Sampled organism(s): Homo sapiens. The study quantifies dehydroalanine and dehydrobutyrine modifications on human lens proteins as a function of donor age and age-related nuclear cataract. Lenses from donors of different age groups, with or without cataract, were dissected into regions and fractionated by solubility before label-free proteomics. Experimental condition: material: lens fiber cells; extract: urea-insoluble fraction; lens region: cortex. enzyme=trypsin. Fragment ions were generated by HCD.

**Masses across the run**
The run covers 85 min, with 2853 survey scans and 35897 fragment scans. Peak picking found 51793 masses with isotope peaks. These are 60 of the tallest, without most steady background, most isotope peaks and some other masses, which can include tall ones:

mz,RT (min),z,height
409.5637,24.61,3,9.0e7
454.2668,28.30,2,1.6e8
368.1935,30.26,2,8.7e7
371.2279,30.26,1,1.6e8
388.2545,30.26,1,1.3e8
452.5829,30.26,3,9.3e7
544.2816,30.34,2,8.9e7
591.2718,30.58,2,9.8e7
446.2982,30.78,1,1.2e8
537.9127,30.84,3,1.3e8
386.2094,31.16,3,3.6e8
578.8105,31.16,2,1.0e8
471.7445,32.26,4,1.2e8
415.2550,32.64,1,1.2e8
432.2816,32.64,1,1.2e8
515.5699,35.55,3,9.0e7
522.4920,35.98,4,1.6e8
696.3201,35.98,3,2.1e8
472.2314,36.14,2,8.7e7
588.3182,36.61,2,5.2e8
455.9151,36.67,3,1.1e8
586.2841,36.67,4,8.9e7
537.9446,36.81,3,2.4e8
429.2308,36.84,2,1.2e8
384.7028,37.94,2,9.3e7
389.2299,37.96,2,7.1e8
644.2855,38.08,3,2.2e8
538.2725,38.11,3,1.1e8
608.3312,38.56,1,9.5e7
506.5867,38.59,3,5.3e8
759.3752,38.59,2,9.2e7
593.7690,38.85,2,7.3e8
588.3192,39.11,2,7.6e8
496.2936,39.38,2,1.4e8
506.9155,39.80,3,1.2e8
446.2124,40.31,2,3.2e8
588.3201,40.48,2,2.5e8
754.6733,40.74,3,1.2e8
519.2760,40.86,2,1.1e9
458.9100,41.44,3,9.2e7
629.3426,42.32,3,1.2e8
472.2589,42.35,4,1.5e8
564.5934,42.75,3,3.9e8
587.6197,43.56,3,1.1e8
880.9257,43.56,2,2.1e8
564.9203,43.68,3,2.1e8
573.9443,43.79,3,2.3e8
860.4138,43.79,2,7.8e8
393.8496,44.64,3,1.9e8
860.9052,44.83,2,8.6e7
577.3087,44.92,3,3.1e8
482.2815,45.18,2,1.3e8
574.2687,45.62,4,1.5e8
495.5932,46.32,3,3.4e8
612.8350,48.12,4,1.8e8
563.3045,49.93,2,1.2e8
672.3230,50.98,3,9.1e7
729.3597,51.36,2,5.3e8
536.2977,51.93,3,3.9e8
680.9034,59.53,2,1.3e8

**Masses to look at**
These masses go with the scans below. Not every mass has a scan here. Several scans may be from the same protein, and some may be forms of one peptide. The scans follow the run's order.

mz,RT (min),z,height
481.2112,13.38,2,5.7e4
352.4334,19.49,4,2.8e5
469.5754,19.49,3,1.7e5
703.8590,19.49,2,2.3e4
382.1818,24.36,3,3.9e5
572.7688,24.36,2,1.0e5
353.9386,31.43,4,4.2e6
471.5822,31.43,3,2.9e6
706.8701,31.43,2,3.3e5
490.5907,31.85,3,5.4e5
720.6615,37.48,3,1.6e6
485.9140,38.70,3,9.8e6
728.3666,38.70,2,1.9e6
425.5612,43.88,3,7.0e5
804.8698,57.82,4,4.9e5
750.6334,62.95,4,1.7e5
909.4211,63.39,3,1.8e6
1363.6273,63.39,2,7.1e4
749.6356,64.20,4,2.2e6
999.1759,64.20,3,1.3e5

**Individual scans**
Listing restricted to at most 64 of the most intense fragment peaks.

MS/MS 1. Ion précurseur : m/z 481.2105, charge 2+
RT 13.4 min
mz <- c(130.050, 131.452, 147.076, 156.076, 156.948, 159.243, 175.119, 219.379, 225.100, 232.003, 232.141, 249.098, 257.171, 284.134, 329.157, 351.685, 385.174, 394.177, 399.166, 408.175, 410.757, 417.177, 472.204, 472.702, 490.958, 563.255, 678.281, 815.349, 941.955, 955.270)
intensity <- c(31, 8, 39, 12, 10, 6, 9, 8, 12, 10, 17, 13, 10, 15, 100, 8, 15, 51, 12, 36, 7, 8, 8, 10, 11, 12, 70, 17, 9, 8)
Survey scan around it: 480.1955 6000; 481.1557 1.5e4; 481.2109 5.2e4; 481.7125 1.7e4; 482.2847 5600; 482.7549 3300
Interpretation: RGDYADHQ (confidence 0.95)
Source protein: Gamma-crystallin D (CRYGD, P07320)
Peak annotations:
b(3) 329.16
b(6) 678.28
y(1) 147.08
b(7) 2+ 408.18
y(1)-NH3 130.05
b(7) 815.35
y(2) 284.13
b(5) 563.26
y(3) 399.17
precursor-NH3 2+ 472.70
precursor-H2O 2+ 472.20

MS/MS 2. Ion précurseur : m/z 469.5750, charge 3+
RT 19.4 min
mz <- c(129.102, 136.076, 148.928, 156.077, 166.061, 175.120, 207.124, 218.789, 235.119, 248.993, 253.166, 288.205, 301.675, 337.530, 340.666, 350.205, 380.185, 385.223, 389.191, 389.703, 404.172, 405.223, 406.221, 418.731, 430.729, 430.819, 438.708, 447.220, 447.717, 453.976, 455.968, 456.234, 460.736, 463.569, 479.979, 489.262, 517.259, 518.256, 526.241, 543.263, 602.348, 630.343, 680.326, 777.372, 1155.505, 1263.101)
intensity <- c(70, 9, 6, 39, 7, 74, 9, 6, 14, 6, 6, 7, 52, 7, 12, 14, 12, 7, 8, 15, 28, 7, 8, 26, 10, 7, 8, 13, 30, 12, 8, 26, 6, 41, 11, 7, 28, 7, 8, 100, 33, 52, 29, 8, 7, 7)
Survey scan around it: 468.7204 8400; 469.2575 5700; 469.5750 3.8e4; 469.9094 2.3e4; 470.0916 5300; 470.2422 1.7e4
Interpretation: SC(+57.02)RLIPHSGSHR (confidence 0.99)
Source protein: Gamma-crystallin D (CRYGD, P07320)
Peak annotations:
y(5) 543.26
y(1) 175.12
b(5) 630.34
precursor-H2O 3+ 463.57
a(5) 602.35
y(6) 680.33
b(4) 517.26
b(3) 404.17
y(4) 456.23
int(PH) 235.12
y(6) 2+ 340.67
y(7)-H2O 2+ 380.19
int(PH-CO) 207.12
y(5)-NH3 526.24
y(7) 777.37
y(7) 2+ 389.19
a(4) 489.26

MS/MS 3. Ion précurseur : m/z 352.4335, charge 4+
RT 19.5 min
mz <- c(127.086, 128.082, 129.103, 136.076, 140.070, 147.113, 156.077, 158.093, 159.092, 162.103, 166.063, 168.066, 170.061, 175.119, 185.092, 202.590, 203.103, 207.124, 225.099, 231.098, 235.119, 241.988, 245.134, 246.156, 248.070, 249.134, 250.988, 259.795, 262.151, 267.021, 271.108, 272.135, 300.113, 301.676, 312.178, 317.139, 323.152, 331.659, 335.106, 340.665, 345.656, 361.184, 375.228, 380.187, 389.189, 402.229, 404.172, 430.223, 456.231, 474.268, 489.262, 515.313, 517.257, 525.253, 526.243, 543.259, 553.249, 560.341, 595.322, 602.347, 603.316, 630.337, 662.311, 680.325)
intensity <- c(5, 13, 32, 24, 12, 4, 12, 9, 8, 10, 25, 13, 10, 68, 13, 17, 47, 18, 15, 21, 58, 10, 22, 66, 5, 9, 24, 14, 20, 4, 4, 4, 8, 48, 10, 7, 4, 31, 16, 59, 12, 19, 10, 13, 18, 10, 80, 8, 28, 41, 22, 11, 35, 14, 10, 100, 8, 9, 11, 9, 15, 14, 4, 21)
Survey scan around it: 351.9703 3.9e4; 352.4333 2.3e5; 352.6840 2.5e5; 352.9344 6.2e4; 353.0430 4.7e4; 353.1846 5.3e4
The same neutral mass as scan 2, in a different charge state and at about the same time. Recurring here: scan 2's b(4), b(5), y(1), y(4), y(5), y(6), y(6) 2+ and y(7) 2+.
Interpretation: SC(+57.02)RLIPHSGSHR (confidence 0.99)
Source protein: Gamma-crystallin D (CRYGD, P07320)
Peak annotations:
y(5) 543.26
b(3) 404.17
y(1) 175.12
y(6) 2+ 340.67
int(PH) 235.12
b(4) 517.26
y(6)-H2O 2+ 331.66
y(4) 456.23
a(4) 489.26
y(6) 680.33
int(PH-CO) 207.12
y(7) 2+ 389.19
b(3) 2+ 202.59
int(HS) 225.10
y(7) 3+ 259.80
b(5) 630.34
y(5)-H2O 525.25
y(7)-H2O 2+ 380.19
y(2) 312.18
y(5)-NH3 526.24
y(1)-NH3 158.09
a(5) 602.35
int(C(+57.02)RL) 430.22
int(C(+57.02)R) 317.14
b(2) 248.07
y(6)-H2O 662.31
y(5) 2+ 272.14

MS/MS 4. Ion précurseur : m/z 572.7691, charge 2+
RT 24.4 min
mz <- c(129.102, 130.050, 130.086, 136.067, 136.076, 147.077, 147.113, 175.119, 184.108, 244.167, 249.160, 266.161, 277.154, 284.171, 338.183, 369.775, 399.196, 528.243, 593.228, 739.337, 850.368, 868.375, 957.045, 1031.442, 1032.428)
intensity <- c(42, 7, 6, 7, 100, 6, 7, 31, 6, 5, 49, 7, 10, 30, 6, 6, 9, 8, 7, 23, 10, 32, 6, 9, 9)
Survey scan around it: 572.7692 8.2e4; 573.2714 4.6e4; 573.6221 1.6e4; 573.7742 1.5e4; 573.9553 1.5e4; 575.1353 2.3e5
Interpretation: LYER(+0.98)EDYR (confidence 0.90)
Source protein: Gamma-crystallin D (CRYGD, P07320)
Peak annotations:
immonium Y 136.08
a(2) 249.16
y(6) 868.38
y(1) 175.12
y(5) 739.34
y(6)-H2O 850.37
b(2) 277.15
y(7) 1031.44
y(2) 338.18

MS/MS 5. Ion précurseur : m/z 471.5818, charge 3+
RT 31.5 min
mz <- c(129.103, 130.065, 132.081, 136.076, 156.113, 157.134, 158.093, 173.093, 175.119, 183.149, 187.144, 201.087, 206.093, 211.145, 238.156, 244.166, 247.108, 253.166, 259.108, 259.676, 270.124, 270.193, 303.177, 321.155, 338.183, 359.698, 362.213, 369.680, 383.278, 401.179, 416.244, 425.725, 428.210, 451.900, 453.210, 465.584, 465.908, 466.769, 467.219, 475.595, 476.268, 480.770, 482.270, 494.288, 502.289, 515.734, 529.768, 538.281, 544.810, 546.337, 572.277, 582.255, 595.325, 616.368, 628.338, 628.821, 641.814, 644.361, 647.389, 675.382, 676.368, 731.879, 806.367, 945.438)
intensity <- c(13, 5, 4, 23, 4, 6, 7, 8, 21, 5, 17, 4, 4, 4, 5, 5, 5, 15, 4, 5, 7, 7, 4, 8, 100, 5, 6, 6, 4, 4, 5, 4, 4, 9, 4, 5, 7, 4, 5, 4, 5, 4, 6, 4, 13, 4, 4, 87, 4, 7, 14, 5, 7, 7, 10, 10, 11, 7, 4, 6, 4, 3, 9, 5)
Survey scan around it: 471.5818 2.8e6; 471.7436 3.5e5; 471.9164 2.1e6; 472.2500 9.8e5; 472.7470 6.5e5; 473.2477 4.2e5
Interpretation: IRLYEREDYR (confidence 0.99)
Source protein: Gamma-crystallin D (CRYGD, P07320)
Peak annotations:
y(2) 338.18
b(8) 2+ 538.28
immonium Y 136.08
y(1) 175.12
b(2)-NH3 253.17
y(8) 2+ 572.28
y(9)-NH3 2+ 641.81
y(2)-NH3 321.16
precursor-NH3 3+ 465.91
y(1)-NH3 158.09
b(4) 546.34
b(2) 270.19
b(5) 675.38
y(5) 2+ 369.68
b(6) 2+ 416.24
y(4) 582.26
y(3) 453.21
int(RED) 401.18
a(5) 647.39
y(7) 2+ 515.73
b(3) 383.28
b(8)-NH3 2+ 529.77
b(7) 2+ 480.77

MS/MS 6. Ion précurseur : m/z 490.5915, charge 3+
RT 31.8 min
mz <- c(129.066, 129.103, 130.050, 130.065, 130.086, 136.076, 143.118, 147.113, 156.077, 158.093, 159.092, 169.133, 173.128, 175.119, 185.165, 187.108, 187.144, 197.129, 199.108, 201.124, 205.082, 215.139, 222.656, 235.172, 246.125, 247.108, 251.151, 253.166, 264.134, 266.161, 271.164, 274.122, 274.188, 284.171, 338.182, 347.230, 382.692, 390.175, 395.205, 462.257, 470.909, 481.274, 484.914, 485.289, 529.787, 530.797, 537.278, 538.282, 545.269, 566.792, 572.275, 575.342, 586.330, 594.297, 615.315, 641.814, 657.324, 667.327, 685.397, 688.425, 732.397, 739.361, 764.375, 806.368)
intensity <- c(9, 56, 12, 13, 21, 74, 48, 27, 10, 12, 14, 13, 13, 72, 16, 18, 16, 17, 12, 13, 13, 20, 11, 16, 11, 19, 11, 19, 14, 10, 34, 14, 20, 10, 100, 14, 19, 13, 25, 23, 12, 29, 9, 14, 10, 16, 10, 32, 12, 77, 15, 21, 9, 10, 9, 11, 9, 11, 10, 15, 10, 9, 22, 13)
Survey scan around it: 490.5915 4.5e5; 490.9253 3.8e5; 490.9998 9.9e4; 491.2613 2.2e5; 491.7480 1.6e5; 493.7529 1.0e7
Interpretation: (+57.02)-IRLYEREDYR (confidence 0.15); IRLYE(+57.02)REDYR (confidence 0.10); something unlisted (confidence 0.75)
Same sequence; the site is what is uncertain.
Source protein: Gamma-crystallin D (CRYGD, P07320), if the peptide is right
Peak annotations, assuming the first:
y(2) 338.18
b(8) 2+ 566.79
immonium Y 136.08
y(1) 175.12
a(1) 143.12
y(8) 2+ 572.28
y(1)-NH3 158.09
y(9)-NH3 2+ 641.81
precursor-NH3 3+ 484.91
b(4)-NH3 586.33

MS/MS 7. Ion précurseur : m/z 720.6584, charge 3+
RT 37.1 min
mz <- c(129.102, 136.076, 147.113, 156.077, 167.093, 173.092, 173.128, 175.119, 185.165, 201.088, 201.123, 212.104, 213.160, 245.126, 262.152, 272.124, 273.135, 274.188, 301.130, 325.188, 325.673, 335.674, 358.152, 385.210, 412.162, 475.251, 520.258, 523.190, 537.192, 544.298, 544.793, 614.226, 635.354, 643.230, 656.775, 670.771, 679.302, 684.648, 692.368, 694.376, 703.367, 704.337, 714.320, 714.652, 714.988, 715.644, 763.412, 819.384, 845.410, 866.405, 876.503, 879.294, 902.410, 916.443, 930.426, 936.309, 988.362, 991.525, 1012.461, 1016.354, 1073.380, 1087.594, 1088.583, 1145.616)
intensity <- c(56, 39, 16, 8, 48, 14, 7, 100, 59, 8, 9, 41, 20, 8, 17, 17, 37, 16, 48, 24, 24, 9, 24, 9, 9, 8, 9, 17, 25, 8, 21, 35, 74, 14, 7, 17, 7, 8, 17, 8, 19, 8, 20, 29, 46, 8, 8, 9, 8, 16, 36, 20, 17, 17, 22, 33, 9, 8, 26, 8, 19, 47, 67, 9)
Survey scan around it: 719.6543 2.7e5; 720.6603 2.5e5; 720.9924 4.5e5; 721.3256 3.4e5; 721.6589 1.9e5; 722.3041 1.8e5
Interpretation: HYEC(+57.02)SSDH(+57.02)PNLQPYLSR (confidence 0.60); HYEC(+57.02)SSD(+57.02)HPNLQPYLSR (confidence 0.15); something unlisted (confidence 0.25)
Same sequence; the site is what is uncertain.
Source protein: Gamma-crystallin D (CRYGD, P07320), if the peptide is right
Peak annotations, assuming the first:
y(1) 175.12
y(5) 635.35
b(2) 301.13
y(9) 1087.59
precursor-NH3 3+ 714.99
int(PN) 212.10
immonium Y 136.08
a(2) 273.14
y(7) 876.50
precursor-H2O 3+ 714.65
b(8) 2+ 537.19
int(PNL) 325.19
y(15) 2+ 930.43
b(7) 879.29
b(8) 1073.38
y(2) 262.15
b(3)-H2O 412.16
int(LS) 201.12
y(6) 763.41
y(2)-NH3 245.13
y(9) 2+ 544.30
int(LS-CO) 173.13

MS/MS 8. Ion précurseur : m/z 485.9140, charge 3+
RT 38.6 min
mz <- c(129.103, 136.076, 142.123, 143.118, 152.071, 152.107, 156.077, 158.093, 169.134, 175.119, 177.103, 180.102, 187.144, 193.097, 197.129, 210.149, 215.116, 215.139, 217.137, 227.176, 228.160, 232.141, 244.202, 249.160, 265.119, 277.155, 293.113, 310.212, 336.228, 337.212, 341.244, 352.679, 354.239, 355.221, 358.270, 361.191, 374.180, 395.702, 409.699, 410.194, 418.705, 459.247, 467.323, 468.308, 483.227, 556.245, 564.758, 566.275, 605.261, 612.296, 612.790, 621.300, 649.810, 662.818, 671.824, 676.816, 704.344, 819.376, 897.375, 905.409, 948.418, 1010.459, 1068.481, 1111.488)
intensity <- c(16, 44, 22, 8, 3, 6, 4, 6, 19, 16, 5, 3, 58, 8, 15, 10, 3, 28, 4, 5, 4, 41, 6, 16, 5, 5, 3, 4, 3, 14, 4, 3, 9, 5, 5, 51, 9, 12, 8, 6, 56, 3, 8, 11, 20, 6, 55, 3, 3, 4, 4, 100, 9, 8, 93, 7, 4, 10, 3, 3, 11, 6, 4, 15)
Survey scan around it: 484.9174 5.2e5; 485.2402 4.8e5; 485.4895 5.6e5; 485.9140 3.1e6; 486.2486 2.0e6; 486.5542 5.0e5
Interpretation: ITLYEDRGFQ(+0.98)GR (confidence 0.90)
Source protein: Gamma-crystallin D (CRYGD, P07320)
Peak annotations:
y(10) 2+ 621.30
y(11) 2+ 671.82
a(2) 187.14
y(7) 2+ 418.71
y(9) 2+ 564.76
y(6) 2+ 361.19
immonium Y 136.08
y(2) 232.14
b(2) 215.14
y(8) 2+ 483.23
int(LY-CO) 249.16
y(1) 175.12
b(2)-H2O 197.13
y(9)-NH3 1111.49
y(8)-NH3 948.42
y(7)-NH3 819.38
y(7)-H2O 2+ 409.70
y(11)-H2O 2+ 662.82
y(7)-NH3 2+ 410.19
y(9)-NH3 2+ 556.25
y(1)-NH3 158.09
int(YE-CO) 265.12
int(LY) 277.16
y(10)-H2O 2+ 612.30
y(6)-NH3 704.34
b(3)-H2O 310.21
int(YE) 293.11
y(2)-NH3 215.12
y(6)-NH3 2+ 352.68

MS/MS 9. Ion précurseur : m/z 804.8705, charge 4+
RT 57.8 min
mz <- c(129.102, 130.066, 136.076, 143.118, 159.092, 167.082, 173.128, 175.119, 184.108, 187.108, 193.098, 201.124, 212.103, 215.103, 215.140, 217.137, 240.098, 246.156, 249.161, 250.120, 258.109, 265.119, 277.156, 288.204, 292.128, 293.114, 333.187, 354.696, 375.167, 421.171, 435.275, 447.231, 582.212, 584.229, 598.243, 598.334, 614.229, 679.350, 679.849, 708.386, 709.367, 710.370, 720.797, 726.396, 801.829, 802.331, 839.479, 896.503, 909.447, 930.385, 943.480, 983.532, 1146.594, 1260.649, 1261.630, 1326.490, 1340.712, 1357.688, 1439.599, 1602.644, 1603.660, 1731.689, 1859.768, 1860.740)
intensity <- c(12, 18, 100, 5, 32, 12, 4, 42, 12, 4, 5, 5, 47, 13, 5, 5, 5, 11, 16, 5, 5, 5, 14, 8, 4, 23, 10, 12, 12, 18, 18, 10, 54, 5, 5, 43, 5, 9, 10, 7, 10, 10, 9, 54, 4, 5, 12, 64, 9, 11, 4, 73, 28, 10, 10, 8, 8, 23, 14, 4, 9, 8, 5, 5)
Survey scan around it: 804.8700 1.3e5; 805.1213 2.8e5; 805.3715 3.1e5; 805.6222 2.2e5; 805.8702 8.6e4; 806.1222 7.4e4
Interpretation: CNSARVDSGCWM(+15.99)LYEQPNYSGLQYFLR (confidence 0.55); CNSARVDSGCW(+15.99)MLYEQPNYSGLQYFLR (confidence 0.45)
Same sequence; the site is what is uncertain.
Source protein: Gamma-crystallin D (CRYGD, P07320)
Peak annotations, assuming the first:
immonium Y 136.08
y(8) 983.53
y(7) 896.50
y(5) 726.40
int(PN) 212.10
y(4) 598.33
y(1) 175.12
immonium W 159.09
y(9) 1146.59
y(11) 1357.69
int(YE) 293.11
int(YEQ) 421.17
y(3) 435.28
int(LY-CO) 249.16
b(13) 1439.60
int(LY) 277.16
int(VD) 215.10
int(PN-CO) 184.11
y(6) 839.48
int(PNY) 375.17
b(16) 2+ 930.39
y(10) 1260.65
y(11) 2+ iso1 679.85
y(5)-NH3 709.37
y(11) 2+ 679.35
b(14) iso1 1603.66
y(2) 288.20
b(15) 1731.69
b(12) 1326.49
b(5)-NH3 2+ 258.11
int(YE-CO) 265.12
b(16) 1859.77
b(14) 2+ iso1 802.33
b(14) 1602.64
int(VD-CO) 187.11
b(14) 2+ 801.83
int(QY) 292.13

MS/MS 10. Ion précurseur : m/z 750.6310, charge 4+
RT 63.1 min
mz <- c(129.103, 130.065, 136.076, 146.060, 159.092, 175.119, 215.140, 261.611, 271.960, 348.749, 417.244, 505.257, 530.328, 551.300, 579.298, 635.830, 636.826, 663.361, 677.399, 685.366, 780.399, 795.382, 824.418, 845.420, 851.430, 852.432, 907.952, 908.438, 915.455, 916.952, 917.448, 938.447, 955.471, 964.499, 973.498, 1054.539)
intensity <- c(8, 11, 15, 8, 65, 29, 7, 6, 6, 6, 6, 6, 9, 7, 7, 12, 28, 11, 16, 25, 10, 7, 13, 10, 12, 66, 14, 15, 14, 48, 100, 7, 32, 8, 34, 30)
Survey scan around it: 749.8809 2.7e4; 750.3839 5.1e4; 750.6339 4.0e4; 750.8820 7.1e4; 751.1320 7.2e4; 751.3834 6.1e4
Interpretation: FNEIHSLNVLEGSW(+3.99)VLYELSNYRGR (confidence 0.40); something unlisted (confidence 0.60)
Source protein: Gamma-crystallin D (CRYGD, P07320), if the peptide is right
Peak annotations:
y(15) 2+ iso1 917.45
y(14) 2+ 852.43
immonium W 159.09
y(15) 2+ 916.95
y(16) 2+ 973.50
b(8) 955.47
b(9) 1054.54
y(1) 175.12
y(11) 2+ 685.37
y(15)-NH3 2+ 908.44
immonium Y 136.08
y(15)-H2O 2+ 907.95
y(10) 2+ 635.83
y(12) 2+ 780.40
y(16)-H2O 2+ 964.50
b(8)-NH3 938.45
y(9) 2+ 579.30
y(4) 551.30

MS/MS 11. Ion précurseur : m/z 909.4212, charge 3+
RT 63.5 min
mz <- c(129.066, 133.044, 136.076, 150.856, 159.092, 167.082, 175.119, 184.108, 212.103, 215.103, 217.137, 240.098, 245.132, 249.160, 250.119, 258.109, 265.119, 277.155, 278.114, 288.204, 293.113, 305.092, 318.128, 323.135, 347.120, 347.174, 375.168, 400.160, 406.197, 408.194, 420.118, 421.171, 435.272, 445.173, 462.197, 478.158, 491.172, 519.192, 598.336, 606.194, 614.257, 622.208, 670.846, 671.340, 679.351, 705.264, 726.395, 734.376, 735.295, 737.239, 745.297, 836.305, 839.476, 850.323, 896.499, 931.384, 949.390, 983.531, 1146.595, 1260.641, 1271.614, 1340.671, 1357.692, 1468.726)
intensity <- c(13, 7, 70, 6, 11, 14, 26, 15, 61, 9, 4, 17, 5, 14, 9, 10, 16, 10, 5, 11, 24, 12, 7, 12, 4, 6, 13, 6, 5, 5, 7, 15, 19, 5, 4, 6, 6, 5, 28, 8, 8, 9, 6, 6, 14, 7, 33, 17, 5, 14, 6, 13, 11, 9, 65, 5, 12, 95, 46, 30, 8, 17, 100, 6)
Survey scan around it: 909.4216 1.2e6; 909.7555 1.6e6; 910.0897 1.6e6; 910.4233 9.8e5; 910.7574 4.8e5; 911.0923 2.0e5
Interpretation: VDSGC(+57.02)WMLYEQPNYSGLQYFLR (confidence 0.99)
Source protein: Gamma-crystallin D (CRYGD, P07320)
Peak annotations:
y(11) 1357.69
y(8) 983.53
immonium Y 136.08
y(7) 896.50
int(PN) 212.10
y(9) 1146.60
y(5) 726.40
y(10) 1260.64
y(4) 598.34
y(1) 175.12
int(YE) 293.11
y(3) 435.27
int(EQ-H2O) 240.10
y(11)-NH3 1340.67
y(12)-H2O 2+ 734.38
int(YE-CO) 265.12
int(YEQ) 421.17
int(PN-CO) 184.11
int(LY-CO) 249.16
y(11) 2+ 679.35
b(7) 836.31
int(PNY) 375.17
b(8) 949.39
int(SGC(+57.02)) 305.09
y(6) 839.48
immonium W 159.09
y(2) 288.20
int(LY) 277.16
int(EQ) 258.11
int(NY-CO) 250.12
b(2) 215.10
int(WM) 318.13
b(6) 705.26
immonium C(cam) 133.04
int(DSGC(+57.02)) 420.12
int(SGC(+57.02)W) 491.17
int(C(+57.02)WM) 478.16
y(12)-NH3 1468.73
int(LYE) 406.20
b(8)-H2O 931.38
int(ML) 245.13
int(MLY) 408.19
int(NY) 278.11
b(5) 519.19
int(ML-CO) 217.14
int(C(+57.02)W) 347.12
int(PNYS) 462.20

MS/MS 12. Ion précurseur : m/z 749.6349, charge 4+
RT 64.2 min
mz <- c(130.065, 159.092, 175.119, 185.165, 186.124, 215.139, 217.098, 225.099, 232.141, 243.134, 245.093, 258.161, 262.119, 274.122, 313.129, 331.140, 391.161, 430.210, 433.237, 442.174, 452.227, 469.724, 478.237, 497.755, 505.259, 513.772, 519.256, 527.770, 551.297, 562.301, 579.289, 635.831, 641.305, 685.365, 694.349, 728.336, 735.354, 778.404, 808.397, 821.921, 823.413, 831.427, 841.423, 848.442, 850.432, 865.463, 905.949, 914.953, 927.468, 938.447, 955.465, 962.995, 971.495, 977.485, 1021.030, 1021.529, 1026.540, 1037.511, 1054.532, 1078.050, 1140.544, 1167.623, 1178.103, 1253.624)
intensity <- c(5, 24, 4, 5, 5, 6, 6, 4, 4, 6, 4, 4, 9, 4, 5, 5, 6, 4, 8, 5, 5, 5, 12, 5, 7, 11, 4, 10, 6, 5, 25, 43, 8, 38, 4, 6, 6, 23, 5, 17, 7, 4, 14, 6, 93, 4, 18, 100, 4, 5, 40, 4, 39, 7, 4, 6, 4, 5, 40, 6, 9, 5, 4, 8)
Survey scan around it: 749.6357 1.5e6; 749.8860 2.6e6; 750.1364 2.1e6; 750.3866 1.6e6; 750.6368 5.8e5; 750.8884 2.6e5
Interpretation: FNEIHSLNVLEGSWVLYELSNYRGR (confidence 0.99)
Source protein: Gamma-crystallin D (CRYGD, P07320)
Peak annotations:
y(15) 2+ 914.95
y(14) 2+ 850.43
y(10) 2+ 635.83
b(9) 1054.53
b(8) 955.47
y(16) 2+ 971.50
y(11) 2+ 685.37
y(9) 2+ 579.29
immonium W 159.09
y(12) 2+ 778.40
y(15)-H2O 2+ 905.95
y(13) 2+ 821.92
b(7) 841.42
b(8) 2+ 478.24
b(9) 2+ 527.77
b(2) 262.12
y(9)-NH3 1140.54
y(7) 2+ 433.24
y(10)-NH3 1253.62
b(5) 641.31
y(8)-NH3 977.49
b(7)-H2O 823.41
int(EI) 243.13
b(6) 728.34
y(17) 2+ iso1 1021.53
y(18) 2+ 1078.05
int(EI-CO) 215.14
y(6)-NH3 735.35
b(3) 391.16
y(7)-NH3 848.44
int(GSW-H2O) 313.13
int(GSW) 331.14
b(10) 1167.62
b(8)-NH3 2+ 469.72
b(9)-NH3 1037.51
y(8) 2+ 497.76
int(WVLY) 562.30
int(HSLN) 452.23
y(2) 232.14
y(17) 2+ 1021.03
a(9) 1026.54
y(7) 865.46
a(8) 927.47
b(2)-NH3 245.09
y(20) 2+ 1178.10
int(HS) 225.10
b(9)-NH3 2+ 519.26
int(GSWV) 430.21
y(1) 175.12
y(21) 3+ 831.43

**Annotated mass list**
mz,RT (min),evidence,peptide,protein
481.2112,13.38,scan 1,RGDYADHQ,CRYGD
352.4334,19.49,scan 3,SC(+57.02)RLIPHSGSHR,CRYGD
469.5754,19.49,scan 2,SC(+57.02)RLIPHSGSHR,CRYGD
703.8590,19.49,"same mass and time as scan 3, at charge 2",SC(+57.02)RLIPHSGSHR,CRYGD
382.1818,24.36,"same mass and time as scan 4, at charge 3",LYER(+0.98)EDYR,CRYGD
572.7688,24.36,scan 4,LYER(+0.98)EDYR,CRYGD
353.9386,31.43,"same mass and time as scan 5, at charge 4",IRLYEREDYR,CRYGD
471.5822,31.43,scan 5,IRLYEREDYR,CRYGD
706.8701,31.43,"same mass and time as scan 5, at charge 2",IRLYEREDYR,CRYGD
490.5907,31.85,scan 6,(+57.02)-IRLYEREDYR (only a guess),"CRYGD, if the peptide is right"
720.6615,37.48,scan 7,HYEC(+57.02)SSDH(+57.02)PNLQPYLSR (uncertain),"CRYGD, if the peptide is right"
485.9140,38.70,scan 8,ITLYEDRGFQ(+0.98)GR,CRYGD
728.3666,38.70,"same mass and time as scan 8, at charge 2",ITLYEDRGFQ(+0.98)GR,CRYGD
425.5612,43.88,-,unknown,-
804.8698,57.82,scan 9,CNSARVDSGCWM(+15.99)LYEQPNYSGLQYFLR (site uncertain),CRYGD
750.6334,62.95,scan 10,FNEIHSLNVLEGSW(+3.99)VLYELSNYRGR (only a guess),"CRYGD, if the peptide is right"
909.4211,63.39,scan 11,VDSGC(+57.02)WMLYEQPNYSGLQYFLR,CRYGD
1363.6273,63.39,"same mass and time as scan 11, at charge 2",VDSGC(+57.02)WMLYEQPNYSGLQYFLR,CRYGD
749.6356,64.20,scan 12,FNEIHSLNVLEGSWVLYELSNYRGR,CRYGD
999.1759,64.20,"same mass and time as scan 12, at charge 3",FNEIHSLNVLEGSWVLYELSNYRGR,CRYGD

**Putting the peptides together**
- Scans 1, 2, 3, 4, 5, 8, 9, 11 and 12: 8 peptides of Gamma-crystallin D (CRYGD, P07320). These scans cover residues 4-15, 33-67, 78-99 and 118-142 of its 174 residues. Scans 6, 7 and 10 may belong here too.